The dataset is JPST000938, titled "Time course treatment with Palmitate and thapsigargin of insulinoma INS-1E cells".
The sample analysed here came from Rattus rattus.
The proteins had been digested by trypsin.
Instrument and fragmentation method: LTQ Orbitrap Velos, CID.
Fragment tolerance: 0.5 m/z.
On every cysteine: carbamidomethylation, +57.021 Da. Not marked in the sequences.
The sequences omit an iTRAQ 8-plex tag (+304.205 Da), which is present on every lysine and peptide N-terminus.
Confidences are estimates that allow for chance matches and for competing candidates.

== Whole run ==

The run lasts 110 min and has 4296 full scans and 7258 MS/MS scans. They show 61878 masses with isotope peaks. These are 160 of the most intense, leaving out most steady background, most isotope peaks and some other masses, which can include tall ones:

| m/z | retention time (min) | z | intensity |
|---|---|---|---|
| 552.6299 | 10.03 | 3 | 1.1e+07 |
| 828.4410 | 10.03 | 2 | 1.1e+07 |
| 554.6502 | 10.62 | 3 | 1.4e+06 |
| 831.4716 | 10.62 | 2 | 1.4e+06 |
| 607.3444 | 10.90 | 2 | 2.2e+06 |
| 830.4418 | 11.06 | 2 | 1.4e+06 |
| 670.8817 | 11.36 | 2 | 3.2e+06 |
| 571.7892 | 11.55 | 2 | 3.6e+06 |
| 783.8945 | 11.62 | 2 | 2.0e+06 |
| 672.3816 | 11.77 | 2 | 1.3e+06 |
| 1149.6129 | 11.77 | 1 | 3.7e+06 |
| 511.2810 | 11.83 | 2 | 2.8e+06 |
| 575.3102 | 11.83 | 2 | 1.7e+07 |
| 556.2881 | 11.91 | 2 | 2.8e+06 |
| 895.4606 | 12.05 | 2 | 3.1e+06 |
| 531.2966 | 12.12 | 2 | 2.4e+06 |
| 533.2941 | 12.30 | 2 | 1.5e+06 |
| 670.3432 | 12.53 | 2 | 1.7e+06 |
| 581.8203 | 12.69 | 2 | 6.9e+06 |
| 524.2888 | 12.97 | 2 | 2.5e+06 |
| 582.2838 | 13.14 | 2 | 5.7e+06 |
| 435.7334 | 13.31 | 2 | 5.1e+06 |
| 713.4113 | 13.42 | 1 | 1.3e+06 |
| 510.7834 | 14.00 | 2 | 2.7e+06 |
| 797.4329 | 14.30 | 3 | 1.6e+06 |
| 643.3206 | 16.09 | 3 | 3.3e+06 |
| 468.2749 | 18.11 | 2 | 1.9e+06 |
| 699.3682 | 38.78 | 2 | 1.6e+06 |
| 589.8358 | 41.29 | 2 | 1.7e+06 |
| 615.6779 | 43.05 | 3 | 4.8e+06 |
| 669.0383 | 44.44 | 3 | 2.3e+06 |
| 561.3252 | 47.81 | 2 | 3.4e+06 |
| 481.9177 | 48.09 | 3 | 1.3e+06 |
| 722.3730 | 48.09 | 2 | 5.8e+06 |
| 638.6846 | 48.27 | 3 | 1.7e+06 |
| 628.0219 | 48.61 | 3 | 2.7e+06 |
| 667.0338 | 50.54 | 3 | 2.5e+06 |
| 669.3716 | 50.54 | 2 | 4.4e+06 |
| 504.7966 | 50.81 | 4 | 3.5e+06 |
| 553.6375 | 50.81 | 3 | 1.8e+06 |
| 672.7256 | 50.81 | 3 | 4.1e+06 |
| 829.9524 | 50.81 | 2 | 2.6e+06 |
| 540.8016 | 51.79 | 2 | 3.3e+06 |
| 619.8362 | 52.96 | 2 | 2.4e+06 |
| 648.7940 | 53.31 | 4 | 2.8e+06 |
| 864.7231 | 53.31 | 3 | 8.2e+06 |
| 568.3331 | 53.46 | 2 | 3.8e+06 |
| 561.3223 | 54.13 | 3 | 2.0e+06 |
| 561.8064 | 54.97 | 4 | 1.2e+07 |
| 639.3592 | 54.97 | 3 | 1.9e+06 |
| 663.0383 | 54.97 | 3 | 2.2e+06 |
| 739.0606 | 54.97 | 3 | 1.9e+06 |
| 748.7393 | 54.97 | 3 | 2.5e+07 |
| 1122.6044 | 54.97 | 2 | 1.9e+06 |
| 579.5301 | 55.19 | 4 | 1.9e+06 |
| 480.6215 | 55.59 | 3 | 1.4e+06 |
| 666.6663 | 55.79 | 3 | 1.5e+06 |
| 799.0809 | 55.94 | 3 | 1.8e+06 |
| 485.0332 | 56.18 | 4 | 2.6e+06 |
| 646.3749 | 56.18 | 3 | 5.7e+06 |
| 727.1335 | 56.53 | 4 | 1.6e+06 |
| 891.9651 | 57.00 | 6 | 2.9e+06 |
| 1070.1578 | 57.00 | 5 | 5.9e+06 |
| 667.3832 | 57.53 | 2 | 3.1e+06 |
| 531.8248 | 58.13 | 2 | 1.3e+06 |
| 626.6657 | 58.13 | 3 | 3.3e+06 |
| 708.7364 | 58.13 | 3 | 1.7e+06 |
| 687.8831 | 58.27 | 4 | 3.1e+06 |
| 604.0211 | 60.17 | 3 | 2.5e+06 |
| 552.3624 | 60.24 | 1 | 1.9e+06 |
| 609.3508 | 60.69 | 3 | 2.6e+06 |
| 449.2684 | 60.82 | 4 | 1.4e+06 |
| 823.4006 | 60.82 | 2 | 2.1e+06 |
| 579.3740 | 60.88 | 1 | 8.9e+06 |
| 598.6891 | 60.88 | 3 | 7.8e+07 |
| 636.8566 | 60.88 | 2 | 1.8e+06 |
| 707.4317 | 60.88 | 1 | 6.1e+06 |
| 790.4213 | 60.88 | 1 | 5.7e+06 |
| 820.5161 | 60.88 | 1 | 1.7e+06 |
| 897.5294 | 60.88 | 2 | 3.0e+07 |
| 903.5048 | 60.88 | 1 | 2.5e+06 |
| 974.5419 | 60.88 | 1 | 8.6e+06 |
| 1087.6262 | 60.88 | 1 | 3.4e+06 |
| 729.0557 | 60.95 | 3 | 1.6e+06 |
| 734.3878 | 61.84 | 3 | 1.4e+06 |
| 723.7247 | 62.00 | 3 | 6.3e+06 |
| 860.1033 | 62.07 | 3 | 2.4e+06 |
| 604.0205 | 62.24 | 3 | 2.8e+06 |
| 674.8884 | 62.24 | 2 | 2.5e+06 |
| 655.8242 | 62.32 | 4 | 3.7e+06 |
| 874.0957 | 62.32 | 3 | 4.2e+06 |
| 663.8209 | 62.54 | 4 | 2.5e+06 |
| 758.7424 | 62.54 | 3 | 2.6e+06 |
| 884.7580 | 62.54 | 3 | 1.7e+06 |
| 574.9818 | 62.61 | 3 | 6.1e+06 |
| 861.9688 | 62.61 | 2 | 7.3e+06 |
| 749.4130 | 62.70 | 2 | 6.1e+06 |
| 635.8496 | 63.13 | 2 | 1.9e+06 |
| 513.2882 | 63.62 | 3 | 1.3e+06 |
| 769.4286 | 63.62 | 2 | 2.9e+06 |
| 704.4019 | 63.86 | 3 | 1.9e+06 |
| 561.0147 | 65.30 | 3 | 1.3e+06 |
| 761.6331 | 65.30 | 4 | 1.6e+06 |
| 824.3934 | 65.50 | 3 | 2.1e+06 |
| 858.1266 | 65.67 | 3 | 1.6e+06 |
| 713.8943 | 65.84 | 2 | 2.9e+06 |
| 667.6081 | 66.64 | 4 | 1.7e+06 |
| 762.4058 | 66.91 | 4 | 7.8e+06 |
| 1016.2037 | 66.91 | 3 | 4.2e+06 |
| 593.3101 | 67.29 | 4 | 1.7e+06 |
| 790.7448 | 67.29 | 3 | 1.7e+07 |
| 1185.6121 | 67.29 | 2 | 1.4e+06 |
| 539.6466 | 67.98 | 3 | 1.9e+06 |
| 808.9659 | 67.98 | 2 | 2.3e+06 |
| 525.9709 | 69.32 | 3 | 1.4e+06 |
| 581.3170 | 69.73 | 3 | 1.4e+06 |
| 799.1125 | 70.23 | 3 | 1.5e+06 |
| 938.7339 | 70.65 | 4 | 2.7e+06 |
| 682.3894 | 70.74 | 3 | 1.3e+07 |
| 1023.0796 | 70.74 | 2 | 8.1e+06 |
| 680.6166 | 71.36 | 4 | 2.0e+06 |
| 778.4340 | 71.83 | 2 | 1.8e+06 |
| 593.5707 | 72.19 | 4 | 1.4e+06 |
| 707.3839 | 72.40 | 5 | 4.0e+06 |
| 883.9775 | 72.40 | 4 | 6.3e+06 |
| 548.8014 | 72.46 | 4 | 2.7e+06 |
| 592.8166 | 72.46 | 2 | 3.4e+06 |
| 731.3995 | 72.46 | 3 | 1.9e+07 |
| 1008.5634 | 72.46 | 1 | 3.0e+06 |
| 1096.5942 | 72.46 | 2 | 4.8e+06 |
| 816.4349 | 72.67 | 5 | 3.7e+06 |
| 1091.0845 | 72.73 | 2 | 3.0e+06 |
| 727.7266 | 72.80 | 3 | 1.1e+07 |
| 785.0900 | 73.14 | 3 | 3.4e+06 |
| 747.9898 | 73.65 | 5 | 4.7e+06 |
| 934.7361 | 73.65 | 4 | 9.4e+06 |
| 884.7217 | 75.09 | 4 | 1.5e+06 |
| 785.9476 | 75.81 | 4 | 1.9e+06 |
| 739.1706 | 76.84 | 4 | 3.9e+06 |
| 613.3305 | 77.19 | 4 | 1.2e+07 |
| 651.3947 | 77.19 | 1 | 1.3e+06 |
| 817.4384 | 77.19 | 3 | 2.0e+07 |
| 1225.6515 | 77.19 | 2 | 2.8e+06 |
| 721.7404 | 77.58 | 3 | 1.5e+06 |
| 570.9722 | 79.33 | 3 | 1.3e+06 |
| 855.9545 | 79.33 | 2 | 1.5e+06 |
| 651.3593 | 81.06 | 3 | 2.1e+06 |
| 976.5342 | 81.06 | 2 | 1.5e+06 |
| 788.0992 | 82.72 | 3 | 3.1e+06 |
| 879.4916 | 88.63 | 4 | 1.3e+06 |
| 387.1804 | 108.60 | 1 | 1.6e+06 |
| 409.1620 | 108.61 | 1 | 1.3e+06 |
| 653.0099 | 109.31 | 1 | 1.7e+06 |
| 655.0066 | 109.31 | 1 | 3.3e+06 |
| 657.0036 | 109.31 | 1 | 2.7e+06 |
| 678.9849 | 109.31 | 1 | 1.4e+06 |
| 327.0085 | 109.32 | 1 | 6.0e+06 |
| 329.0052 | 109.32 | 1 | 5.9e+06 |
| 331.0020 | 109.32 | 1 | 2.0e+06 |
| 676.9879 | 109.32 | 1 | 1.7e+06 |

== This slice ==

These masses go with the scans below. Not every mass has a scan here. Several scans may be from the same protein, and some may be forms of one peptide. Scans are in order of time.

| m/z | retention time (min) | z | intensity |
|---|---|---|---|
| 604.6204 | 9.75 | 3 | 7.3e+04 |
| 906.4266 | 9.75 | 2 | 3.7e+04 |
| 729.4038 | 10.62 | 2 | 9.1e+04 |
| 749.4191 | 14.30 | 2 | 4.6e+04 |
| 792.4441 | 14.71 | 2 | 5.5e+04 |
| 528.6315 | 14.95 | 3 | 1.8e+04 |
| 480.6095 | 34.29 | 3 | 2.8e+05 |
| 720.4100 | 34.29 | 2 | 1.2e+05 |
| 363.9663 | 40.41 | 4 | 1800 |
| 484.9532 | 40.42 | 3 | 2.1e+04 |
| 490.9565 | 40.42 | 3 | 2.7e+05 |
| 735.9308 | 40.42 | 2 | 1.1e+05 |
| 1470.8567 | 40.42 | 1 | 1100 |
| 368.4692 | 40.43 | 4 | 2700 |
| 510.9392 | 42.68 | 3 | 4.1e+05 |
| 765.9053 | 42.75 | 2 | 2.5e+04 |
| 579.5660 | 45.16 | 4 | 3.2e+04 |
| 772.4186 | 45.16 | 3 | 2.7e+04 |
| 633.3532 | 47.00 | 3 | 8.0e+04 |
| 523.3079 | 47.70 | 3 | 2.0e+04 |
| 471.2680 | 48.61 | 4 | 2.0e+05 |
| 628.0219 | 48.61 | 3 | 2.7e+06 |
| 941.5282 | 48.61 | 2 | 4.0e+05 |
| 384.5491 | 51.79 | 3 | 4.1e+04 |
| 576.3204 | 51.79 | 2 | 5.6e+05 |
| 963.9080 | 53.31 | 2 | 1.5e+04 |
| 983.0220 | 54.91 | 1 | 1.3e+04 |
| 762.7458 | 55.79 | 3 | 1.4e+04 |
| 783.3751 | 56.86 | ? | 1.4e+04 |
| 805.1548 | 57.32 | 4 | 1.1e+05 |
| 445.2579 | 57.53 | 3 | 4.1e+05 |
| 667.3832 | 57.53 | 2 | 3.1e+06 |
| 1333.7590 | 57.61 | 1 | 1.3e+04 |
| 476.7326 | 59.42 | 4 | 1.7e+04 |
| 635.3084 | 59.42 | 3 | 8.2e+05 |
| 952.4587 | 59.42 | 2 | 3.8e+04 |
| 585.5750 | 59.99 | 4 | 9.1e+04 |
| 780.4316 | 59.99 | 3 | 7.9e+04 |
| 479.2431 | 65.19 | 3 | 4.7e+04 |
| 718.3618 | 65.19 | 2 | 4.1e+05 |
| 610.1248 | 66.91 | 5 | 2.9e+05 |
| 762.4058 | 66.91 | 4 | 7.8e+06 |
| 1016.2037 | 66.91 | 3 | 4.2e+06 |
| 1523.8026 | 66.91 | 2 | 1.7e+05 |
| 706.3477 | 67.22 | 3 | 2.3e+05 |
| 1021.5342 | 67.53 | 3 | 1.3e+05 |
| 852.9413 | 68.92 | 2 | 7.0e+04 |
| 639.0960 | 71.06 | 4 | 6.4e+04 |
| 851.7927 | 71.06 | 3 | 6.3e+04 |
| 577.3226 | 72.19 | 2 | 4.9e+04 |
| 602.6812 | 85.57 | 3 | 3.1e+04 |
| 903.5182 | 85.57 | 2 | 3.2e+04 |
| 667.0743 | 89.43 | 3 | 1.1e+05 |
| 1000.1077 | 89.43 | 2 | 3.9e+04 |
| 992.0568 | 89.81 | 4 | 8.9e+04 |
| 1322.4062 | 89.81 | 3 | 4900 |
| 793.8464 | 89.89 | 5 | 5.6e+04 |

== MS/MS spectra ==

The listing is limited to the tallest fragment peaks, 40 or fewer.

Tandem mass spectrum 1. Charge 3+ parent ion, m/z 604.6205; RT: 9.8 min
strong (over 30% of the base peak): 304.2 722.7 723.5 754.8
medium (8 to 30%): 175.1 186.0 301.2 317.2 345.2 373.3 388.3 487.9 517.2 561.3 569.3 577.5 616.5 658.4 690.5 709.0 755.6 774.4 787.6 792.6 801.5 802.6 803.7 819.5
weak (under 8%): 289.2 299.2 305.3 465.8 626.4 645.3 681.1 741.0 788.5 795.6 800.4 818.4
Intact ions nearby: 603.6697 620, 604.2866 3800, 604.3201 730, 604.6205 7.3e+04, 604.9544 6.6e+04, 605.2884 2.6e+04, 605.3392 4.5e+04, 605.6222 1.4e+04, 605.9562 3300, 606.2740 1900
Interpreted peaks: y1 at 175.1, y2 at 304.2, y7^2 at 487.9, y4 at 561.3, y9^2 at 616.5, b7^2 at 626.4, y10^2 at 681.1, b8^2 or y5 at 690.5, b9^2 at 754.8, y6-H2O at 800.4, y6 at 818.4, b10^2 at 819.5
Peptide candidates:
#1 M(+15.99)EQERQEQEER (99%)
From: Drebrin (Dbn1, Q07266, Rattus norvegicus)

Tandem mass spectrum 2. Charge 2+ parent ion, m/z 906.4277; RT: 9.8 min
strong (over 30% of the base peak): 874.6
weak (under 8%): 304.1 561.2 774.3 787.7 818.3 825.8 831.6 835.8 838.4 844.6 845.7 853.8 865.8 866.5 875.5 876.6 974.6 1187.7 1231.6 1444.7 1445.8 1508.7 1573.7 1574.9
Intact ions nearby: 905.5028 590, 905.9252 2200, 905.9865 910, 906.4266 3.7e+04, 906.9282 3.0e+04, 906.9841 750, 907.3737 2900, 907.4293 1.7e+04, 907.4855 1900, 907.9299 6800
Interpreted peaks: y2 at 304.1, y4 at 561.2, b4 at 838.4, b9 at 1508.7
Peptide candidates:
#1 M(+15.99)EQERQEQEER (90%)
From: Drebrin (Dbn1, Q07266, Rattus norvegicus)

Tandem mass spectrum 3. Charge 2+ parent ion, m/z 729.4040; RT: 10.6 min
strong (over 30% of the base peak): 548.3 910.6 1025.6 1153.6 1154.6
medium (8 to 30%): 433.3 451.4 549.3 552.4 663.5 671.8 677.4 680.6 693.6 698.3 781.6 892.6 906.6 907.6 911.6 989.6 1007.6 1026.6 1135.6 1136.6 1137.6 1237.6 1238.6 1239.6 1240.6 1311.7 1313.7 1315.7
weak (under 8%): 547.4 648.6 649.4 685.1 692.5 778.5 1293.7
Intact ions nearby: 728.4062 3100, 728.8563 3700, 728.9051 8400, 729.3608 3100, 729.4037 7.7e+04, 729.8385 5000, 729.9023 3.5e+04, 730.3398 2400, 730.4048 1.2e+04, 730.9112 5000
Interpreted peaks: b1 at 433.3, y1 at 451.4, b2 at 548.3, b2 isotope at 549.3, y2 at 552.4, y3-NH3 at 663.5, b3 at 677.4, y3 at 680.6, b4 at 778.5, y4 at 781.6, y5-H2O at 892.6, b5 at 906.6, b5 isotope at 907.6, y5 at 910.6, y5 isotope at 911.6, b6-H2O at 989.6, b6 at 1007.6, y6 at 1025.6, y6 isotope at 1026.6
Peptide candidates:
#1 QDETQTK (99%)
From: Catenin alpha-1 (Ctnna1, Q5U302, Rattus norvegicus)

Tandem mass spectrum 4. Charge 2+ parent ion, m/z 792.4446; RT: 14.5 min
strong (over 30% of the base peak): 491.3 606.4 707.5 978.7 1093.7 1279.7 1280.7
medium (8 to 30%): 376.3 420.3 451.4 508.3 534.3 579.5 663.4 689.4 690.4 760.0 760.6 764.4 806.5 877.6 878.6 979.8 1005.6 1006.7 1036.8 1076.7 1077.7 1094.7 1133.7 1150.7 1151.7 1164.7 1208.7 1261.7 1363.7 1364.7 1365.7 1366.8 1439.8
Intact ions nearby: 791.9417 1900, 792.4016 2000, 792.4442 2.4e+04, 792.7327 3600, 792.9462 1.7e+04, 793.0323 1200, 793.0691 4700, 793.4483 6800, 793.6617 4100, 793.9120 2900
Interpreted peaks: b1 at 376.3, y1 at 451.4, b2 at 491.3, y2 at 508.3, y3 at 579.5, b4-H2O at 689.4, y4-NH3 or b4-NH3 at 690.4, y4 at 707.5, b5 at 806.5, y6 at 877.6, y6 isotope at 878.6, b7 at 1005.6, b8 at 1076.7, b8 isotope at 1077.7, y8 at 1093.7, y8 isotope at 1094.7, b9 at 1133.7, y9 at 1208.7
Peptide candidates:
#1 ADSEVAQAGK (99%)
From: Tripartite motif-containing 33 (Trim33, A0ABK0M0K4, Rattus norvegicus)

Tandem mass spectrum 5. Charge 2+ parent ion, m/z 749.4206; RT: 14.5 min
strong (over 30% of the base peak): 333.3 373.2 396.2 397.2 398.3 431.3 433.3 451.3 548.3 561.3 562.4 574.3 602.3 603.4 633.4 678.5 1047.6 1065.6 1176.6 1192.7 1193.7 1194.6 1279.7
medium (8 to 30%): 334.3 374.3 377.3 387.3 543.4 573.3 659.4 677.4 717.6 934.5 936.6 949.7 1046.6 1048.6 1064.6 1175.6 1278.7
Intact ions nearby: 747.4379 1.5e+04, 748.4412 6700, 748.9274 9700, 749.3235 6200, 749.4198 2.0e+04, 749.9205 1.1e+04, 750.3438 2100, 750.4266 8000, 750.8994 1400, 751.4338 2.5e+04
Interpreted peaks: b1 at 433.3, y1 at 451.3, b2 at 562.4, y3 at 678.5, b5 at 934.5, y5 at 936.6, b6 at 1047.6, y6 at 1065.6
Peptide candidates:
#1 QEEENIK (65%)
#2 something else (35%)
From: Neurobeachin (Nbea, A0A8I6AP41, Rattus norvegicus), if the peptide is right

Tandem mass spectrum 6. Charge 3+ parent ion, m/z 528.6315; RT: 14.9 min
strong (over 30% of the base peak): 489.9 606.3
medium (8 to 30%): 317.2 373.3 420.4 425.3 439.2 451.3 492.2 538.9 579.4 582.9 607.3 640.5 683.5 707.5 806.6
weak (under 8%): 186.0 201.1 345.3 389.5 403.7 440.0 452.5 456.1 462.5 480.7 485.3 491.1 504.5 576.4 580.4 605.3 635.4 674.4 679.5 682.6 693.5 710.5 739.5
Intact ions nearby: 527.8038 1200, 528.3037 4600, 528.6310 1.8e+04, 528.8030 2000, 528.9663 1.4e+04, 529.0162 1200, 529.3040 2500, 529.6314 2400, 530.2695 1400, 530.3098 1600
Interpreted peaks: b1 at 420.4, y4^2 at 425.3, y1 at 451.3, y1 isotope at 452.5, y5^2 at 489.9, y7^2 at 582.9, b3 at 606.3, b3 isotope at 607.3, y3 at 693.5
Peptide candidates:
#1 DADERIEK (90%)
#2 ADSEVAQAGK (5%)
Another sequence also explains some of the peaks.
From: Dynactin subunit 1 (Dctn1, P28023, Rattus norvegicus)

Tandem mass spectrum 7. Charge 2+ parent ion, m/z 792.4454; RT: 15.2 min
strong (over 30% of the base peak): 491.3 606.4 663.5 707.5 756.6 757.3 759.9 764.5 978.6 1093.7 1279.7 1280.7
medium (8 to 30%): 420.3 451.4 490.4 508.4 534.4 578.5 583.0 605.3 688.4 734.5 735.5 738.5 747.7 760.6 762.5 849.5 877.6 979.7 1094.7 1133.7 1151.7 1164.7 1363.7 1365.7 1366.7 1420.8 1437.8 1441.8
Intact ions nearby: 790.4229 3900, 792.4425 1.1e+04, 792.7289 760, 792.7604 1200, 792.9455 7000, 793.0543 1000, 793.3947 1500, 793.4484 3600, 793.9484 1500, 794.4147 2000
The same precursor as scan 4. The peaks in common include that scan's b2, b9, y1, y2, y6 and y8.
Interpreted peaks: y1 at 451.4, y2-H2O at 490.4, b2 at 491.3, y2 at 508.4, b3 at 578.5, y4 or b4 at 707.5, y5-H2O at 760.6, a6 at 849.5, y6 at 877.6, y8 at 1093.7, y8 isotope at 1094.7, b9 at 1133.7
Peptide candidates:
#1 ADSEVAQAGK (90%)
#2 DADERIEK (5%)
Another sequence also explains some of the peaks.
From: Tripartite motif-containing 33 (Trim33, A0ABK0M0K4, Rattus norvegicus)

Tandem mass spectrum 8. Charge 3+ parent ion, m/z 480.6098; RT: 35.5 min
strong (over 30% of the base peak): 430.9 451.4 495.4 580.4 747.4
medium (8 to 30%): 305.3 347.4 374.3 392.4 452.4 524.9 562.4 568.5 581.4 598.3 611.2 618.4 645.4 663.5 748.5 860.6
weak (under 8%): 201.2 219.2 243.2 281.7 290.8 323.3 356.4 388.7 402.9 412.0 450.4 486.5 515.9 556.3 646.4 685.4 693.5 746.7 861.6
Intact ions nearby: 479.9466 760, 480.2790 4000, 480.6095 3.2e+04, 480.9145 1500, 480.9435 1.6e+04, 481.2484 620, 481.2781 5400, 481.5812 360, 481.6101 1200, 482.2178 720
Interpreted peaks: y2^2 at 290.8, y3^2 at 347.4, b4^2 at 374.3, b1 at 392.4, y4-H2O^2 at 402.9, y4^2 at 412.0, b5^2 at 430.9, y1 at 451.4, y1 isotope at 452.4, b6-H2O^2 at 486.5, b6^2 at 495.4, y6-H2O^2 at 515.9, y6^2 at 524.9, y2-H2O at 562.4, y2 at 580.4, y2 isotope at 581.4, b3 at 618.4, y3 at 693.5, b4 at 747.4, b4 isotope at 748.5, b5 at 860.6, b5 isotope at 861.6
Peptide candidates:
#1 SPEELEK (90%)
#2 SPEEIEK (5%)
The I/L forms fit the peaks equally well.
From: Glucose-6-phosphate isomerase (Gpi, Q6P6V0, Rattus norvegicus) (or a close relative)

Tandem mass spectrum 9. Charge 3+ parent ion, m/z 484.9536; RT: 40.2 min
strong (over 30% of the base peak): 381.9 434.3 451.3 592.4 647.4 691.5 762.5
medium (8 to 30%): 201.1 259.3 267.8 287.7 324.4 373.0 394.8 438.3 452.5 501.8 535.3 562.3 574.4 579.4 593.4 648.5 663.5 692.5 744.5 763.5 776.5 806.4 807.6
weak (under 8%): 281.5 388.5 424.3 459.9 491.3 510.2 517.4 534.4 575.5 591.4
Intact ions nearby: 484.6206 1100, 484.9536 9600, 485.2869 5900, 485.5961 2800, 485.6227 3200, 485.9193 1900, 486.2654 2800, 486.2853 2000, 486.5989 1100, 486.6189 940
Interpreted peaks: y2^2 at 267.8, y3^2 at 324.4, y4^2 at 381.9, b5-H2O^2 at 394.8, b1 at 434.3, y1 at 451.3, y1 isotope at 452.5, y6^2 at 459.9, y2 at 534.4, b2 at 535.3, b3-H2O at 574.4, b3-H2O isotope at 575.5, b3 at 592.4, b3 isotope at 593.4, y3 at 647.4, y3 isotope at 648.5, b4 at 691.5, b4 isotope at 692.5, y4 at 762.5, y4 isotope at 763.5, b5 at 806.4, b5 isotope at 807.6
Peptide candidates:
#1 ETGVDLT(-18.01)K (90%)
From: Stress-70 protein, mitochondrial (Hspa9, P48721, Rattus norvegicus)

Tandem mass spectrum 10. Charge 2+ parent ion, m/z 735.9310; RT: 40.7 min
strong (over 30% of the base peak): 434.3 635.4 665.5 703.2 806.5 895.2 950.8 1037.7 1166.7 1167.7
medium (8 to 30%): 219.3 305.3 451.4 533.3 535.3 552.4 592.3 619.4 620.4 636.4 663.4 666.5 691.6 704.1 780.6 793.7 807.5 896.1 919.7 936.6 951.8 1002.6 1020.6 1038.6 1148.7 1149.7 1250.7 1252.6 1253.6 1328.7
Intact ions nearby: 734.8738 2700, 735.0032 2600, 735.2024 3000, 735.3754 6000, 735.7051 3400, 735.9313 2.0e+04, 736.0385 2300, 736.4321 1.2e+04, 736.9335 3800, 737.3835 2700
Against scan 9, this peptide measures about 18.01 Da heavier. Recurring here: scan 9's b1, b2, b3, b4, b5 and y1. Moved by the same mass: scan 9's y2 to 552.4, y3 to 665.5, y4 to 780.6.
Interpreted peaks: b1 at 434.3, y1 at 451.4, b2 at 535.3, y2 at 552.4, b3 at 592.3, y3 at 665.5, y3 isotope at 666.5, b4 at 691.6, y4 at 780.6, b5 at 806.5, b5 isotope at 807.5, b6 or y6-NH3 at 919.7, y6 at 936.6, b7-H2O at 1002.6, b7 at 1020.6, y7 at 1037.7, y7 isotope at 1038.6
Peptide candidates:
#1 ETGVDLTK (99%)
From: Stress-70 protein, mitochondrial (Hspa9, P48721, Rattus norvegicus)

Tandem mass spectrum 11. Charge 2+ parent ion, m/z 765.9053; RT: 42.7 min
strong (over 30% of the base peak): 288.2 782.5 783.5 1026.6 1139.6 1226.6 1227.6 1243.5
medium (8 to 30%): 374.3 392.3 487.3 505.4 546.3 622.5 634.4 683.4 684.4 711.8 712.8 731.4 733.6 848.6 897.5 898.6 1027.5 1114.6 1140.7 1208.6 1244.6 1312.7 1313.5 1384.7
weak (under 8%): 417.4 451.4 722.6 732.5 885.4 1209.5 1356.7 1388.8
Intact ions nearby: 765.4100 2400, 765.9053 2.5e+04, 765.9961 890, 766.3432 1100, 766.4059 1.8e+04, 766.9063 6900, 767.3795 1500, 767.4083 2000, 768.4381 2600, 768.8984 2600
Interpreted peaks: y2 at 288.2, b1 at 392.3, y3 at 417.4, b2-H2O at 487.3, b2 at 505.4, y4 at 546.3, b8^2 at 622.5, b3 at 634.4, y5 at 683.4, y5 isotope at 684.4, b4-H2O at 731.4, b4-H2O isotope at 732.5, y6 at 782.5, y6 isotope at 783.5, b5 at 848.6, y7 at 897.5, y7 isotope at 898.6, y8 at 1026.6, y8 isotope at 1027.5, b7 at 1114.6, y9 at 1139.6, y9 isotope at 1140.7, b8 at 1243.5, b8 isotope at 1244.6, b9 at 1356.7
Peptide candidates:
#1 SIEDVHEEIR (99%)
From: dTMP kinase (Dtymk, A0ABK0L3Q7, Rattus norvegicus)

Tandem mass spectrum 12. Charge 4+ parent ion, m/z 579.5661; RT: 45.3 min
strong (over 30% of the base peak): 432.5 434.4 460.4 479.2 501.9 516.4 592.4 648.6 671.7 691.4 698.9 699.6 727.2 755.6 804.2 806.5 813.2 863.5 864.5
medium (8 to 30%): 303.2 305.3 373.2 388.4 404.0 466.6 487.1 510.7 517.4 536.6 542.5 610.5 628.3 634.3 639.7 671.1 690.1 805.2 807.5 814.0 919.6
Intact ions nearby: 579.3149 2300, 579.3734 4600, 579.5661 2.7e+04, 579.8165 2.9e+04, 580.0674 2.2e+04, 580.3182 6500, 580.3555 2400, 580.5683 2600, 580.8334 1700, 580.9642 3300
Compared with scan 10, this peptide measures about 844.39 Da heavier. Shared peaks include scan 10's b1, b3, b4 and b5.
Interpreted peaks: y2 at 303.2, b5^2 at 404.0, y7^2 at 432.5, b1 at 434.4, y9^3 at 466.6, b7-H2O^2 at 501.9, b7^2 at 510.7, y11^3 at 542.5, b3 at 592.4, y14^3 at 628.3, y5 at 634.3, y8^2 at 648.6, y9-H2O^2 at 690.1, b4 at 691.4, y9^2 at 698.9, b8^2 at 727.2, y10^2 at 755.6, b5 at 806.5, b5 isotope at 807.5, y11^2 at 813.2, y7 at 863.5, y7 isotope at 864.5, b6 at 919.6
Peptide candidates:
#1 ETGVDLTKDNM(+15.99)ALQR (99%)
From: Stress-70 protein, mitochondrial (Hspa9, P48721, Rattus norvegicus)

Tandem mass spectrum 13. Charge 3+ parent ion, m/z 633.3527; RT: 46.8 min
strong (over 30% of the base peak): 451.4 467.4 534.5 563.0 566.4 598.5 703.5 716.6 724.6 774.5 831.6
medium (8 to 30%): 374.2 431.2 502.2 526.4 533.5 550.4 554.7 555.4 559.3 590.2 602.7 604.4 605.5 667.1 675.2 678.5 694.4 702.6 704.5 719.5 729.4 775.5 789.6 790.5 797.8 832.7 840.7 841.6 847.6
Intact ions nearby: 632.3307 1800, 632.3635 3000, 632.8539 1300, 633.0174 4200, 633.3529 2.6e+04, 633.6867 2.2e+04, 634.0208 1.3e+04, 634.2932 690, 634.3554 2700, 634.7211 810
Interpreted peaks: y1 at 451.4, b2 or y2-NH3 at 533.5, y6^2 at 534.5, y2 at 550.4, y7^2 at 563.0, y8^2 at 598.5, b3 at 604.4, b3 isotope at 605.5, y3 at 678.5, b4 at 703.5, b4 isotope at 704.5, b11^2 at 724.6, b5 at 774.5, b5 isotope at 775.5, b6 at 831.6, b6 isotope at 832.7
Peptide candidates:
#1 DLAVAGP(+15.99)EM(+15.99)QVK (40%)
#2 something else (60%)
From: Major vault protein (Mvp, Q62667, Rattus norvegicus), if the peptide is right

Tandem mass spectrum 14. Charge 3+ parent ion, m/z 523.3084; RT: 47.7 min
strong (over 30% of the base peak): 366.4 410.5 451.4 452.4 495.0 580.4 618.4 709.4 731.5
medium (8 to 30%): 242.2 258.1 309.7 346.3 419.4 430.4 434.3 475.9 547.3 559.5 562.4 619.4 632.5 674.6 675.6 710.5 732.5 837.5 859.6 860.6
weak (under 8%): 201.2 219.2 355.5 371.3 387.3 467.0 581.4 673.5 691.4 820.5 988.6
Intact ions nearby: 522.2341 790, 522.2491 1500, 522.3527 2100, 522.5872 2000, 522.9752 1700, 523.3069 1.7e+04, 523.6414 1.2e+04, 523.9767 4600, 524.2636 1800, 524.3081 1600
Interpreted peaks: b3^2 at 309.7, y3^2 at 355.5, b4^2 at 366.4, y4-H2O^2 at 410.5, y4^2 at 419.4, b5^2 at 430.4, b1 at 434.3, y1 at 451.4, y5-H2O^2 at 467.0, y5^2 at 475.9, b6^2 at 495.0, b2 at 547.3, b7^2 at 559.5, y2-H2O at 562.4, y2 at 580.4, y2 isotope at 581.4, b3 at 618.4, b3 isotope at 619.4, y3-H2O at 691.4, y3 at 709.4, y3 isotope at 710.5, b4 at 731.5, b4 isotope at 732.5, y4-NH3 at 820.5, y4 at 837.5, b5 at 859.6, b5 isotope at 860.6, b6 at 988.6
Peptide candidates:
#1 ELALQEEK (50%)
#2 EIALQEEK (50%)
The I/L forms fit the peaks equally well.
From: Sperm-tail PG-rich repeat-containing protein 2 (Stpg2, A1A5R9, Rattus norvegicus)

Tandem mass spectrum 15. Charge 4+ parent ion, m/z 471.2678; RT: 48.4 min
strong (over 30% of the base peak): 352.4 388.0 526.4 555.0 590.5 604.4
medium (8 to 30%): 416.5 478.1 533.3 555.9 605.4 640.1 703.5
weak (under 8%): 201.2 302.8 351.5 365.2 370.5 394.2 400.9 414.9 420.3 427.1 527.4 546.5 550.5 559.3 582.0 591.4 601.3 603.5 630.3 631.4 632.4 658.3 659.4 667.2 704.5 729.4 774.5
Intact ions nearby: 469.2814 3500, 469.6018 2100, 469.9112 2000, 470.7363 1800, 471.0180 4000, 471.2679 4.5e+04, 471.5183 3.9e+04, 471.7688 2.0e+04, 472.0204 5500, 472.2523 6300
Interpreted peaks: b4^2 at 352.4, b5^2 at 388.0, b6^2 at 416.5, b1 at 420.3, y5^2 at 478.1, y6^2 at 526.4, b2 at 533.3, y2 at 550.5, y7^2 at 555.0, y8^2 at 590.5, b3 at 604.4, b3 isotope at 605.4, y9^2 at 640.1, b4 at 703.5, b4 isotope at 704.5, b5 at 774.5
Peptide candidates:
#1 DLAVAGPEM(+15.99)QVK (99%)
From: Major vault protein (Mvp, Q62667, Rattus norvegicus)

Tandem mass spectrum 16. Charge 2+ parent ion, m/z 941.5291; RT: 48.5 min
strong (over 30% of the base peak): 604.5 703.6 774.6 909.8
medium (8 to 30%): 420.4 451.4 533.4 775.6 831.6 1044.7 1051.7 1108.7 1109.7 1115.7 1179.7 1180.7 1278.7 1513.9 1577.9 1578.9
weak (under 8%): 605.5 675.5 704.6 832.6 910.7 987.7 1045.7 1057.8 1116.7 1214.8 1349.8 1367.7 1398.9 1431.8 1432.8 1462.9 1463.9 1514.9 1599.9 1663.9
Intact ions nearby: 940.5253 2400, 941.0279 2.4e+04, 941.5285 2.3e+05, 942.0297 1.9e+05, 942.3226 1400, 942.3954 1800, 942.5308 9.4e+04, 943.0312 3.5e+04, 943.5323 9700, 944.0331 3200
The same neutral mass as scan 15, in a different charge state and at about the same time. The peaks in common include scan 15's b1, b2, b3, b4 and b5.
Interpreted peaks: b1 at 420.4, y1 at 451.4, b2 at 533.4, b3 at 604.5, b3 isotope at 605.5, b4 at 703.6, b4 isotope at 704.6, b5 at 774.6, b5 isotope at 775.6, b6 at 831.6, b6 isotope at 832.6, y6 at 1051.7, b8 at 1057.8, y7 at 1108.7, y7 isotope at 1109.7, y8 at 1179.7, y8 isotope at 1180.7, y9 at 1278.7, y10 at 1349.8, b11 at 1431.8, b11 isotope at 1432.8, y11 at 1462.9, y11 isotope at 1463.9
Peptide candidates:
#1 DLAVAGPEM(+15.99)QVK (99%)
From: Major vault protein (Mvp, Q62667, Rattus norvegicus)

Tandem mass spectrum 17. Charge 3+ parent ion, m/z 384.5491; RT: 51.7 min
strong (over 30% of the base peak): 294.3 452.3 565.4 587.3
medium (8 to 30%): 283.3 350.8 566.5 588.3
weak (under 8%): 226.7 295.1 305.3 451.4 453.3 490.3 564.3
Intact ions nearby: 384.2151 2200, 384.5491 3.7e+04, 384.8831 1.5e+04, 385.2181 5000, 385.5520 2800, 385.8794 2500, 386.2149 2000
Interpreted peaks: b2^2 at 283.3, y5^2 at 294.3, y6^2 at 350.8, b1 at 452.3, b1 isotope at 453.3, y4 at 490.3, b2 at 565.4, b2 isotope at 566.5, y5 at 587.3, y5 isotope at 588.3
Peptide candidates:
#1 FLPDEAR (95%)
From: NADH dehydrogenase [ubiquinone] 1 subunit C2 (Ndufc2, A6I691, Rattus norvegicus)

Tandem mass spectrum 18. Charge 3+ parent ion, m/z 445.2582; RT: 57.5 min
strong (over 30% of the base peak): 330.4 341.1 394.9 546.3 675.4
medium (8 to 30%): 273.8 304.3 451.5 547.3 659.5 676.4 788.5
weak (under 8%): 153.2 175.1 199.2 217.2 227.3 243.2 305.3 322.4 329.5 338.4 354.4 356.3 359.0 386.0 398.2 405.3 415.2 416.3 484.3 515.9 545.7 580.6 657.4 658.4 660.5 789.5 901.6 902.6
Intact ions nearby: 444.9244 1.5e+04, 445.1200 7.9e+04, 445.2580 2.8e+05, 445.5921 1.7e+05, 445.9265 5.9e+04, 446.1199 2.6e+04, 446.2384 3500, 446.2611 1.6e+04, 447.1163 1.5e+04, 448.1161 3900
Interpreted peaks: y1 at 175.1, y4^2 at 273.8, y2 at 304.3, b3^2 at 330.4, y5^2 at 338.4, y6^2 or b4^2 at 394.9, a1 at 405.3, y3-H2O at 415.2, y3-H2O isotope at 416.3, y7^2 or b5^2 at 451.5, b6^2 at 515.9, y4 at 546.3, y4 isotope at 547.3, y5-H2O at 657.4, b3 at 659.5, b3 isotope at 660.5, y5 at 675.4, y5 isotope at 676.4, b4 or y6 at 788.5
Peptide candidates:
#1 QILELEER (98%)
From: Alpha-internexin (Ina, P23565, Rattus norvegicus)

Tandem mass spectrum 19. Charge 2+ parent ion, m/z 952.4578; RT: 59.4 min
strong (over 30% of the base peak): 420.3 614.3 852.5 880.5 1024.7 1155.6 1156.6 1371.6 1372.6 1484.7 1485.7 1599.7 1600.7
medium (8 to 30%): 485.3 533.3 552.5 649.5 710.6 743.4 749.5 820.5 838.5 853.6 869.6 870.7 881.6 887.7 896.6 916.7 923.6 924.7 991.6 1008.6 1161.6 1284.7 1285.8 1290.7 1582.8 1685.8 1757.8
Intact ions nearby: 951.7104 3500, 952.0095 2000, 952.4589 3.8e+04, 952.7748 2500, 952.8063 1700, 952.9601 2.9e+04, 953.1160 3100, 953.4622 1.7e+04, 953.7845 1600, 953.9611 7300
Interpreted peaks: b1 at 420.3, y3 at 485.3, b2 at 533.3, y4 at 614.3, b9^2 at 710.6, y5 at 743.4, b4 at 749.5, y6 at 880.5, y6 isotope at 881.6, b5 at 896.6, y7 at 1008.6, b6 at 1024.7, y8 at 1155.6, y8 isotope at 1156.6, b7 at 1161.6, y9 at 1284.7, y9 isotope at 1285.8, b8 at 1290.7, y10 at 1371.6, y10 isotope at 1372.6, y11 at 1484.7, y11 isotope at 1485.7
Peptide candidates:
#1 DISEFQHEEFYR (99%)
From: Heat shock protein 75 kDa, mitochondrial (Trap1, Q5XHZ0, Rattus norvegicus)

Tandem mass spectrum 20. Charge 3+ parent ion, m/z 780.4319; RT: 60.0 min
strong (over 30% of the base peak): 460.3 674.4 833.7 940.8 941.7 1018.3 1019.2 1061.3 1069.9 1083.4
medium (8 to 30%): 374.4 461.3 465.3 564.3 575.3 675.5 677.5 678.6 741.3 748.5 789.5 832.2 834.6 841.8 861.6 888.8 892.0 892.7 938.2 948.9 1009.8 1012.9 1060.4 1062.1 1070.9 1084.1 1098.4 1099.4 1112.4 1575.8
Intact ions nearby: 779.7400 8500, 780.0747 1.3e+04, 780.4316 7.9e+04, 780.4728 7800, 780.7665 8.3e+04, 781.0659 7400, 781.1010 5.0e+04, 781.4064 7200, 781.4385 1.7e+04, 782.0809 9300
Interpreted peaks: y4 at 460.3, y4 isotope at 461.3, b1 at 465.3, b2 at 564.3, y5 at 575.3, y6 at 674.4, y6 isotope at 675.5, b3 at 677.5, b3 isotope at 678.6, b4 at 748.5, y7 at 789.5, y12^2 at 832.2, b9^2 at 833.7, b5 at 861.6, y13^2 at 888.8, y14^2 at 938.2, b11^2 at 940.8, b14^2 at 1083.4
Peptide candidates:
#1 CVIALQEKDVDGLDR (99%)
From: Catenin alpha-1 (Ctnna1, Q5U302, Rattus norvegicus)

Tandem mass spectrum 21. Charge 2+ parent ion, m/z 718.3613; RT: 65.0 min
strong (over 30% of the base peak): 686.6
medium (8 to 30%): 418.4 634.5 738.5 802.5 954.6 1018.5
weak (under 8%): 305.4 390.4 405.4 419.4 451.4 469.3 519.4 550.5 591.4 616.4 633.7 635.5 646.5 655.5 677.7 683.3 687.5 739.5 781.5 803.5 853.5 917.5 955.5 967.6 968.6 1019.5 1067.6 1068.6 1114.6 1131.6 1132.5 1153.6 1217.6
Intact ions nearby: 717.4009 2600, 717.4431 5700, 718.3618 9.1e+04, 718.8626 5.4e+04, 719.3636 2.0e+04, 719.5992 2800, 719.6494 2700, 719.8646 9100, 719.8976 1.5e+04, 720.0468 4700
Interpreted peaks: b1 at 418.4, b1 isotope at 419.4, y3 at 469.3, b3 at 634.5, b3 isotope at 635.5, b4 at 781.5, y6 at 802.5, y6 isotope at 803.5, b6 at 967.6, b6 isotope at 968.6, y8 at 1018.5, y8 isotope at 1019.5, b7 at 1114.6
Peptide candidates:
#1 ITDFGEFM(+15.99)R (99%)
From: Integrator complex subunit 13 (Ints13, A0A8I5ZWB2, Rattus norvegicus)

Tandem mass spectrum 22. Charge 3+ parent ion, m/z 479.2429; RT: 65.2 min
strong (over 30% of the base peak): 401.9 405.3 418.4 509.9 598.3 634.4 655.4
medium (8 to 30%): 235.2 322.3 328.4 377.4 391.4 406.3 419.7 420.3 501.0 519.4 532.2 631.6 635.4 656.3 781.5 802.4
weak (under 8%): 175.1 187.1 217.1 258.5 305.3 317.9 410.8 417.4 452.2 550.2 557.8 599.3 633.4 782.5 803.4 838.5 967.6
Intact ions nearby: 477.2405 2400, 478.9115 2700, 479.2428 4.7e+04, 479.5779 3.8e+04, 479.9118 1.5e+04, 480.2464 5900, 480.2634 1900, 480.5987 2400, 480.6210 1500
Same neutral mass as scan 21, in a different charge state and at about the same time. Recurring here: that scan's b1, b3, b4, b6 and y6.
Interpreted peaks: y1 at 175.1, y3^2 at 235.2, y2 at 322.3, y5^2 at 328.4, b4^2 at 391.4, y6^2 at 401.9, b5-H2O^2 at 410.8, b1 at 418.4, b5^2 at 419.7, y3-NH3 at 452.2, y8-H2O^2 at 501.0, y8^2 at 509.9, b2 at 519.4, b7^2 at 557.8, y4 at 598.3, y4 isotope at 599.3, b8^2 at 631.6, b3 at 634.4, b3 isotope at 635.4, y5 at 655.4, y5 isotope at 656.3, b4 at 781.5, b4 isotope at 782.5, y6 at 802.4, y6 isotope at 803.4, b5 at 838.5, b6 at 967.6
Peptide candidates:
#1 ITDFGEFM(+15.99)R (99%)
From: Integrator complex subunit 13 (Ints13, A0A8I5ZWB2, Rattus norvegicus)

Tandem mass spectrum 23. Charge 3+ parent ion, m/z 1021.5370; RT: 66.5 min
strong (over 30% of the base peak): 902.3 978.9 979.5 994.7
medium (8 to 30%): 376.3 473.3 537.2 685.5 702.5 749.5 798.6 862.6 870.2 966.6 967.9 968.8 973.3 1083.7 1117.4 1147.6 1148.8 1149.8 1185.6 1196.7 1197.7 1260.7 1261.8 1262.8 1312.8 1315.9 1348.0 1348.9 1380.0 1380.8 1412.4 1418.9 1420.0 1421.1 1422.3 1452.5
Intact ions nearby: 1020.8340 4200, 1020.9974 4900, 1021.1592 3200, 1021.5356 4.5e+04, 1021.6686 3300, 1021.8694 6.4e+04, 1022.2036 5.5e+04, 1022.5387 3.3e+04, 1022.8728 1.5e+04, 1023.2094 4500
Interpreted peaks: b1 at 376.3, y5 at 537.2, y7 at 749.5, y8 at 862.6, b11^2 at 902.3, y11 at 1147.6, y12 at 1260.7, y12 isotope at 1261.8
Peptide candidates:
#1 AM(+31.99)QDAEVSKSDIGEVILVGGM(+15.99)TR (35%)
#2 something else (65%)
From: Stress-70 protein, mitochondrial (Hspa9, P48721, Rattus norvegicus), if the peptide is right

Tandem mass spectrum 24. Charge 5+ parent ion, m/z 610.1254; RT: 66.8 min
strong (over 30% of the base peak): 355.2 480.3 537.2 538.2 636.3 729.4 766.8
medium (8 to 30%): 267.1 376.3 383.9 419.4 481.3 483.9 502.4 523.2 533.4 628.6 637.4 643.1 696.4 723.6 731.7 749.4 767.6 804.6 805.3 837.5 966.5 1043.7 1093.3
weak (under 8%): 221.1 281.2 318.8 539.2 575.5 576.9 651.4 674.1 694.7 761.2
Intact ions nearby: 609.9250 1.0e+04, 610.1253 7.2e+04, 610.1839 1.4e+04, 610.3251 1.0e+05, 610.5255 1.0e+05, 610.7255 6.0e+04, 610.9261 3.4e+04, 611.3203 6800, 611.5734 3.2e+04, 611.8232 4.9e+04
Interpreted peaks: y6^2 at 318.8, b1 at 376.3, b4^2 at 383.9, b5^2 at 419.4, y4 at 480.3, y4 isotope at 481.3, b6^2 at 483.9, b2 at 523.2, b7^2 at 533.4, y5 at 537.2, y5 isotope at 538.2, b8^2 at 576.9, y6 at 636.3, y6 isotope at 637.4, b3 at 651.4, y17^3 at 694.7, y7 at 749.4, y19^3 at 761.2, b5 at 837.5, b6 at 966.5, b14^2 at 1043.7, b15^2 at 1093.3
Peptide candidates:
#1 AM(+15.99)QDAEVSKSDIGEVILVGGM(+15.99)TR (99%)
From: Stress-70 protein, mitochondrial (Hspa9, P48721, Rattus norvegicus)

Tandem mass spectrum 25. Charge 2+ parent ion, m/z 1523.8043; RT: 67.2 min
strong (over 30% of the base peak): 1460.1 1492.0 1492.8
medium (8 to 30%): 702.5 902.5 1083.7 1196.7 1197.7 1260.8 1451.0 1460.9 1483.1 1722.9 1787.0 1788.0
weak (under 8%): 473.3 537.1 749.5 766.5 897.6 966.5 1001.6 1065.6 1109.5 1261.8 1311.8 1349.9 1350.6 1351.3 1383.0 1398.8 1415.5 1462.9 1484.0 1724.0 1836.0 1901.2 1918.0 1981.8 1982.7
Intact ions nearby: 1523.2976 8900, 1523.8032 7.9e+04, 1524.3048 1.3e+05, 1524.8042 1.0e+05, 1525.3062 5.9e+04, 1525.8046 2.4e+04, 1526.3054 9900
Interpreted peaks: y5 at 537.1, b4 at 766.5, b6 at 966.5, b7 at 1065.6, y12 at 1260.8, y12 isotope at 1261.8, y14 at 1462.9, b11 at 1787.0, b11 isotope at 1788.0
Peptide candidates:
#1 AM(+15.99)QDAEVSKSDIGEVILVGGM(+15.99)TR (90%)
From: Stress-70 protein, mitochondrial (Hspa9, P48721, Rattus norvegicus)

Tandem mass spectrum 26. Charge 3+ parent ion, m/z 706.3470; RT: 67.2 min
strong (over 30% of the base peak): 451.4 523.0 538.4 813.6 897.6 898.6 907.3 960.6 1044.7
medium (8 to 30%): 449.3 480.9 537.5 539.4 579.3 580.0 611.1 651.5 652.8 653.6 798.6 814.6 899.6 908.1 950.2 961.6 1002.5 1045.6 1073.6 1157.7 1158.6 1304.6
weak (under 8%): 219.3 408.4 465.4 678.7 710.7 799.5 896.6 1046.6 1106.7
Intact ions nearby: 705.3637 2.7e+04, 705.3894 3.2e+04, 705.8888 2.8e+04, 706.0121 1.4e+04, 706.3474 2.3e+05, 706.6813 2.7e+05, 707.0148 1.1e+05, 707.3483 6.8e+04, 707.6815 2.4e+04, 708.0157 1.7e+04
Interpreted peaks: y1 at 451.4, b1 at 465.4, y5^2 at 480.9, b6^2 at 523.0, y6^2 at 537.5, y2 at 538.4, y2 isotope at 539.4, b7^2 at 579.3, y7^2 at 611.1, b3 at 651.5, b8^2 at 652.8, b9^2 at 710.7, b4 or y10^2 at 798.6, y4 at 813.6, y4 isotope at 814.6, b5 at 897.6, b5 isotope at 898.6, y5 at 960.6, y5 isotope at 961.6, b6 at 1044.7, b6 isotope at 1045.6, y6 at 1073.6, b7 at 1157.7, b7 isotope at 1158.6, b8 at 1304.6
Peptide candidates:
#1 CGEFVFLM(+15.99)DCSK (99%)
From: von Willebrand factor A domain-containing protein 5A (Vwa5al1, D4A1U8, Rattus norvegicus)

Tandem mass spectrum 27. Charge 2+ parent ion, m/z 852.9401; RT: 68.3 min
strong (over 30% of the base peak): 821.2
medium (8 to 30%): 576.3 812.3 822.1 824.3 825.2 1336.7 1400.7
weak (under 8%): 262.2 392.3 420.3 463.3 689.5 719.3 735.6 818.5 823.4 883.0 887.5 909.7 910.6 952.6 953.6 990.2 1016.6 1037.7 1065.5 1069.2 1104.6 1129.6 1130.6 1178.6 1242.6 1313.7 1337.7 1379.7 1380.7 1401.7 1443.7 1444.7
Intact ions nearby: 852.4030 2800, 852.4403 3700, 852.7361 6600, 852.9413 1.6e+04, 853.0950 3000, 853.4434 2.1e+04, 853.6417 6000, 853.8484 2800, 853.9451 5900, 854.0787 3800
Interpreted peaks: y2 at 262.2, b1 at 392.3, b2 at 463.3, b3 at 576.3, b4 at 689.5, b5 at 818.5, y7 at 887.5, y8 at 1016.6, y9 at 1129.6, y9 isotope at 1130.6, y10 at 1242.6, y11 at 1313.7, b10 at 1443.7, b10 isotope at 1444.7
Peptide candidates:
#1 SAIIETYVM(+15.99)DSR (99%)
From: GRIP1-associated protein 1 (Gripap1, Q9JHZ4, Rattus norvegicus)

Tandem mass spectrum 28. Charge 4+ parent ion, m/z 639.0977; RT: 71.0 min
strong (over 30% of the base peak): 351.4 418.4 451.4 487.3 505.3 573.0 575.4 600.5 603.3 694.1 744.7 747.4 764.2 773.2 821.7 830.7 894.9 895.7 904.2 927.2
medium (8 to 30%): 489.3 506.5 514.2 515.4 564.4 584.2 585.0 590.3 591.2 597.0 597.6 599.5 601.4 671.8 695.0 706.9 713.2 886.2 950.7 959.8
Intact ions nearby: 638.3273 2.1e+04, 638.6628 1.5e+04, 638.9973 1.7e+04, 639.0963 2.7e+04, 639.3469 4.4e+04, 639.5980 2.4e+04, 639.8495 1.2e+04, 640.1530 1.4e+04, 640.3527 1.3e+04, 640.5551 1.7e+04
Interpreted peaks: y3^2 at 351.4, b1 at 418.4, y1 at 451.4, b2-H2O at 487.3, b2 at 505.3, b2 isotope at 506.5, y6^2 at 515.4, y2 at 564.4, y7^2 at 573.0, b8-H2O^2 at 575.4, b8^2 at 584.2, b3-H2O at 600.5, b3-H2O isotope at 601.4, y13^3 at 603.3, y9^2 at 694.1, y10^2 at 744.7, b4 at 747.4, y11^2 at 773.2, y12^2 at 830.7, y13^2 at 904.2, b14^2 at 927.2, y14-H2O^2 at 959.8
Peptide candidates:
#1 ISIEM(+15.99)N(+0.98)GTLEDQLSHLK (90%)
From: Alpha-actinin-4 (Actn4, Q9QXQ0, Rattus norvegicus)

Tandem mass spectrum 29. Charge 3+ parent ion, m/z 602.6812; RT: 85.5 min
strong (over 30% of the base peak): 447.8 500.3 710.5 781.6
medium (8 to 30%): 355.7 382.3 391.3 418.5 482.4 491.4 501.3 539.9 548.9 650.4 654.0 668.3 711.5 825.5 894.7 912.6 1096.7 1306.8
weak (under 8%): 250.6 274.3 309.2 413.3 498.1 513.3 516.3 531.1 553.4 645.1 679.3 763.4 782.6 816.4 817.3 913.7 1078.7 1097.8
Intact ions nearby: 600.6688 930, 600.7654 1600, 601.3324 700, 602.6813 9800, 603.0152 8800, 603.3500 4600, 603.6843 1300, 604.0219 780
Interpreted peaks: y4^2 at 250.6, y2 at 274.3, y6^2 at 355.7, b4^2 at 391.3, y7^2 at 413.3, b1 at 418.5, y8-H2O^2 or b5^2 at 447.8, b6-H2O^2 or y4-H2O at 482.4, b6^2 at 491.4, y4 at 500.3, y4 isotope at 501.3, y9^2 at 513.3, b7-H2O^2 at 539.9, b7^2 at 548.9, a2 at 553.4, b9-H2O^2 at 645.1, b3-H2O at 650.4, b9^2 at 654.0, b3 at 668.3, y6 at 710.5, y6 isotope at 711.5, b4 at 781.6, b4 isotope at 782.6, b12^2 at 816.4, y7 at 825.5, b5 at 894.7, y8 at 912.6, y8 isotope at 913.7, b7-H2O at 1078.7, b7 at 1096.7, b7 isotope at 1097.8, b9 at 1306.8
Peptide candidates:
#1 LYSLLSDPIPEVR (99%)
From: Regulatory associated protein of MTOR, complex 1 (Rptor, D3ZDU2, Rattus norvegicus)

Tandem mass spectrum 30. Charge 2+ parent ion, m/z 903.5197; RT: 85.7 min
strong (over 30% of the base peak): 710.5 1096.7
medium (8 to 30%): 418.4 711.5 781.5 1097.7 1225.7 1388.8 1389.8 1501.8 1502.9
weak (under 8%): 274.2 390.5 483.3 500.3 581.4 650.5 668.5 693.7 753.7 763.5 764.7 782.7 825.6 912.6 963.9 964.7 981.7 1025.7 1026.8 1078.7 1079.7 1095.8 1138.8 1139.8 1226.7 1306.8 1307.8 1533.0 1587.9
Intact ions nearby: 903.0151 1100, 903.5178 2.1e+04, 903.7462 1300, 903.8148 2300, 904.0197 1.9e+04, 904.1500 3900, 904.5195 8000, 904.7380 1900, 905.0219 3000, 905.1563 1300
The same neutral mass as scan 29, at another charge and at about the same time. Recurring here: scan 29's b4, b7, b9, y2, y4, y6, y7 and y8.
Interpreted peaks: y2 at 274.2, a1 at 390.5, b1 at 418.4, y4-NH3 at 483.3, y4 at 500.3, b2 at 581.4, b3-H2O at 650.5, b3 at 668.5, y6 at 710.5, y6 isotope at 711.5, a4 at 753.7, b4-H2O at 763.5, b4-H2O isotope at 764.7, b4 at 781.5, b4 isotope at 782.7, y7 at 825.6, y8 at 912.6, b6 at 981.7, y9 at 1025.7, y9 isotope at 1026.8, b7-H2O at 1078.7, b7-H2O isotope at 1079.7, b7 at 1096.7, b7 isotope at 1097.7, y10 at 1138.8, y10 isotope at 1139.8, y11 at 1225.7, y11 isotope at 1226.7, b9 at 1306.8, b9 isotope at 1307.8, y12 at 1388.8, y12 isotope at 1389.8, b11 at 1533.0
Peptide candidates:
#1 LYSLLSDPIPEVR (99%)
From: Regulatory associated protein of MTOR, complex 1 (Rptor, D3ZDU2, Rattus norvegicus)

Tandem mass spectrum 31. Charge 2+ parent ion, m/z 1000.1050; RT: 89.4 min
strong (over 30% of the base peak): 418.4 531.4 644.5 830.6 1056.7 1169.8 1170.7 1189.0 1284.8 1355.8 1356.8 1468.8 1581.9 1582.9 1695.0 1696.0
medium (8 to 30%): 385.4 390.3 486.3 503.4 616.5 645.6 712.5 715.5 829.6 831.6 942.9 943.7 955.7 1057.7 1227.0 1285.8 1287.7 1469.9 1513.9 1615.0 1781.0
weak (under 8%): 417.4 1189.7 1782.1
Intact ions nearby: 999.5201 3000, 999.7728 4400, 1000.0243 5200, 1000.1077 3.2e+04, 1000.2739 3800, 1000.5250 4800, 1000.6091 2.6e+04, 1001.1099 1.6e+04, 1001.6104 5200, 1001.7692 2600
Interpreted peaks: y3 at 385.4, a1 at 390.3, b1 at 418.4, y4 at 486.3, a2 at 503.4, b2 at 531.4, a3 at 616.5, b3 at 644.5, b3 isotope at 645.6, y6 at 712.5, b4 at 715.5, b5 at 830.6, b5 isotope at 831.6, b6 at 943.7, y10 at 1056.7, b8 at 1057.7, y11 at 1169.8, y11 isotope at 1170.7, y12 at 1284.8, y12 isotope at 1285.8, b10 at 1287.7, y13 at 1355.8, y13 isotope at 1356.8, y14 at 1468.8, y14 isotope at 1469.9, b12 at 1513.9, y15 at 1581.9, y15 isotope at 1582.9, b13 at 1615.0
Peptide candidates:
#1 LLLADLGGTELLTPLR (99%)
From: von Willebrand factor A domain-containing protein 5A (Vwa5al1, D4A1U8, Rattus norvegicus)

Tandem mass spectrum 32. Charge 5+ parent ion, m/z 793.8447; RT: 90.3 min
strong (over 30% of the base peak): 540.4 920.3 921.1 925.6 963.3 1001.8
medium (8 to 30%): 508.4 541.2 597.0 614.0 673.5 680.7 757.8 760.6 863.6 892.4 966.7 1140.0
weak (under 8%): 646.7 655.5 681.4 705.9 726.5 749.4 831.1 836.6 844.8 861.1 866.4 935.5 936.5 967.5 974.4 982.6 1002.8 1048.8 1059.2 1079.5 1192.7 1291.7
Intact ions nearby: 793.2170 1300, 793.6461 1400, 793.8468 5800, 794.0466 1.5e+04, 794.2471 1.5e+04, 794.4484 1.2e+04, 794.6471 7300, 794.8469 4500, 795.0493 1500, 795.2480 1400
Interpreted peaks: y2 at 508.4, b7^2 at 540.4, b8^2 at 597.0, y3 at 655.5, y13^3 at 705.9, y4 at 726.5, y8^2 at 757.8, y14^3 at 760.6, y16^3 at 831.1, b13^2 at 844.8, y17^3 at 863.6, y18^3 at 892.4, y11^2 at 920.3, y19^3 at 925.6, y20^3 at 963.3, b6 or y6-H2O at 966.7, b15^2 at 982.6, y12^2 at 1001.8, b7 at 1079.5, y14^2 at 1140.0, b8 at 1192.7, b9 at 1291.7
Peptide candidates:
#1 IM(+15.99)DATNILVSPLVYLYPDIPKEEAFGK (99%)
From: Signal transducer and activator of transcription 3 (Stat3, P52631, Rattus norvegicus)

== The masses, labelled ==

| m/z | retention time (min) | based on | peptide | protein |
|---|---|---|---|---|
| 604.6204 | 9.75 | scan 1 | M(+15.99)EQERQEQEER | Dbn1 |
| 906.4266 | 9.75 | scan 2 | M(+15.99)EQERQEQEER | Dbn1 |
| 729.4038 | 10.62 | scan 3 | QDETQTK | Ctnna1 |
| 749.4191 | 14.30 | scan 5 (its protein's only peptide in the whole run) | QEEENIK (uncertain) | Nbea, if the peptide is right (rests on one peptide) |
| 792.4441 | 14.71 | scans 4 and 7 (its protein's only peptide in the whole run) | ADSEVAQAGK | Trim33 (rests on one peptide) |
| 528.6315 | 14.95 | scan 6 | DADERIEK | Dctn1 |
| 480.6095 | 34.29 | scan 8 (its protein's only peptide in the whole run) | SPEELEK | Gpi (or a close relative) (rests on one peptide) |
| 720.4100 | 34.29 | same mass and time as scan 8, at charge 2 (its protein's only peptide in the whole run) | SPEELEK | Gpi (or a close relative) (rests on one peptide) |
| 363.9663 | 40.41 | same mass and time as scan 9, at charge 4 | ETGVDLT(-18.01)K | Hspa9 |
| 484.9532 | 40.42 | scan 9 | ETGVDLT(-18.01)K | Hspa9 |
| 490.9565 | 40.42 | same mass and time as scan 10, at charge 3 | ETGVDLTK | Hspa9 |
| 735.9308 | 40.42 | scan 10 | ETGVDLTK | Hspa9 |
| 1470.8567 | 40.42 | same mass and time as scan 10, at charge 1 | ETGVDLTK | Hspa9 |
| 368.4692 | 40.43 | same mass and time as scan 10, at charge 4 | ETGVDLTK | Hspa9 |
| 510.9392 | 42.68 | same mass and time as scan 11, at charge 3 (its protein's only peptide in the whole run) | SIEDVHEEIR | Dtymk (rests on one peptide) |
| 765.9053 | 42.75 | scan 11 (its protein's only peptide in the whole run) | SIEDVHEEIR | Dtymk (rests on one peptide) |
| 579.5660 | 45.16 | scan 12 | ETGVDLTKDNM(+15.99)ALQR | Hspa9 |
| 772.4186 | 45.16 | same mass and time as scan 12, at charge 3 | ETGVDLTKDNM(+15.99)ALQR | Hspa9 |
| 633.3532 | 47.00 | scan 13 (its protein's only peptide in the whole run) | DLAVAGP(+15.99)EM(+15.99)QVK (only a guess) | Mvp, if the peptide is right (rests on one peptide) |
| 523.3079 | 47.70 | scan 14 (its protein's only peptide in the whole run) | ELALQEEK (I or L uncertain) | Stpg2 (rests on one peptide) |
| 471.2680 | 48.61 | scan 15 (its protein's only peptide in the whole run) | DLAVAGPEM(+15.99)QVK | Mvp (rests on one peptide) |
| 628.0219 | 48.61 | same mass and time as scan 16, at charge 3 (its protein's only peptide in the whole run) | DLAVAGPEM(+15.99)QVK | Mvp (rests on one peptide) |
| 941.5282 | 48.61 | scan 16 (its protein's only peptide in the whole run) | DLAVAGPEM(+15.99)QVK | Mvp (rests on one peptide) |
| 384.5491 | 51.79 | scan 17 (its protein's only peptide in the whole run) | FLPDEAR | Ndufc2 (rests on one peptide) |
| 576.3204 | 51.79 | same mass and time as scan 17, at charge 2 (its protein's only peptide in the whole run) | FLPDEAR | Ndufc2 (rests on one peptide) |
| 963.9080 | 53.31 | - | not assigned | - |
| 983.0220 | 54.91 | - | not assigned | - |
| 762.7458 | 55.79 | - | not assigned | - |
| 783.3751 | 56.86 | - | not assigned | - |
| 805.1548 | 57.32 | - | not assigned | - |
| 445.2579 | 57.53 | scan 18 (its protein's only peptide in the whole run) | QILELEER | Ina (rests on one peptide) |
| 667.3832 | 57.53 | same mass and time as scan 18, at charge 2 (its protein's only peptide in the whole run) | QILELEER | Ina (rests on one peptide) |
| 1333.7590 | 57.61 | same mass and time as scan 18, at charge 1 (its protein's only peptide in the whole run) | QILELEER | Ina (rests on one peptide) |
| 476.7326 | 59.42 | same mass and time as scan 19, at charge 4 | DISEFQHEEFYR | Trap1 |
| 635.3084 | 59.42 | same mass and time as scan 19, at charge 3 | DISEFQHEEFYR | Trap1 |
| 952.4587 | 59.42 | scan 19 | DISEFQHEEFYR | Trap1 |
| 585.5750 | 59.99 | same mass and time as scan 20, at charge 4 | CVIALQEKDVDGLDR | Ctnna1 |
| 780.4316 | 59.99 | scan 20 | CVIALQEKDVDGLDR | Ctnna1 |
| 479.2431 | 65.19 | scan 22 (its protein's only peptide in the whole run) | ITDFGEFM(+15.99)R | Ints13 (rests on one peptide) |
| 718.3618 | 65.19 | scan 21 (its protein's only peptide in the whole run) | ITDFGEFM(+15.99)R | Ints13 (rests on one peptide) |
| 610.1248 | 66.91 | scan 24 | AM(+15.99)QDAEVSKSDIGEVILVGGM(+15.99)TR | Hspa9 |
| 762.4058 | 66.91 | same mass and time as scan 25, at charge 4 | AM(+15.99)QDAEVSKSDIGEVILVGGM(+15.99)TR | Hspa9 |
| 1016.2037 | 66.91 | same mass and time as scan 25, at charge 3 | AM(+15.99)QDAEVSKSDIGEVILVGGM(+15.99)TR | Hspa9 |
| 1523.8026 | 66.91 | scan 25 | AM(+15.99)QDAEVSKSDIGEVILVGGM(+15.99)TR | Hspa9 |
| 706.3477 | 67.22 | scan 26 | CGEFVFLM(+15.99)DCSK | Vwa5al1 |
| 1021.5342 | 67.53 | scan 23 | AM(+31.99)QDAEVSKSDIGEVILVGGM(+15.99)TR (only a guess) | Hspa9, if the peptide is right |
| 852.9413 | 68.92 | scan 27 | SAIIETYVM(+15.99)DSR | Gripap1 |
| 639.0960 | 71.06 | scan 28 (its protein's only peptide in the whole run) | ISIEM(+15.99)N(+0.98)GTLEDQLSHLK | Actn4 (rests on one peptide) |
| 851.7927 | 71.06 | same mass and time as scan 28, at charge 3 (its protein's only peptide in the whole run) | ISIEM(+15.99)N(+0.98)GTLEDQLSHLK | Actn4 (rests on one peptide) |
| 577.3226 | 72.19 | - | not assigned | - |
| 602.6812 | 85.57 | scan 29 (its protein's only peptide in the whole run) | LYSLLSDPIPEVR | Rptor (rests on one peptide) |
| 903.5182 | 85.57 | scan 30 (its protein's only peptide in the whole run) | LYSLLSDPIPEVR | Rptor (rests on one peptide) |
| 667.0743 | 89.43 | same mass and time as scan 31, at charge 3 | LLLADLGGTELLTPLR | Vwa5al1 |
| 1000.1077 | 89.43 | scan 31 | LLLADLGGTELLTPLR | Vwa5al1 |
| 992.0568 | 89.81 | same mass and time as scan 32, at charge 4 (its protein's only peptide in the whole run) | IM(+15.99)DATNILVSPLVYLYPDIPKEEAFGK | Stat3 (rests on one peptide) |
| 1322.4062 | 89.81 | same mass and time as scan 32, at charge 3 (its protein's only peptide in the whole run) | IM(+15.99)DATNILVSPLVYLYPDIPKEEAFGK | Stat3 (rests on one peptide) |
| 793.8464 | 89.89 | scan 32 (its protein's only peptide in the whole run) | IM(+15.99)DATNILVSPLVYLYPDIPKEEAFGK | Stat3 (rests on one peptide) |

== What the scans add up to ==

- Scans 3 and 20: 2 peptides of Catenin alpha-1 (Ctnna1, Q5U302, Rattus norvegicus). These scans cover residues 542-556 and 891-897 of its 922 residues.
- Scans 9, 10, 12, 24 and 25: 3 peptides of Stress-70 protein, mitochondrial (Hspa9, P48721, Rattus norvegicus). These scans cover residues 293-307 and 369-391 of its 679 residues. Scan 23 may belong here too.
- Scans 26 and 31: 2 peptides of von Willebrand factor A domain-containing protein 5A (Vwa5al1, D4A1U8, Rattus norvegicus). These scans cover residues 396-407 and 476-491 of its 915 residues.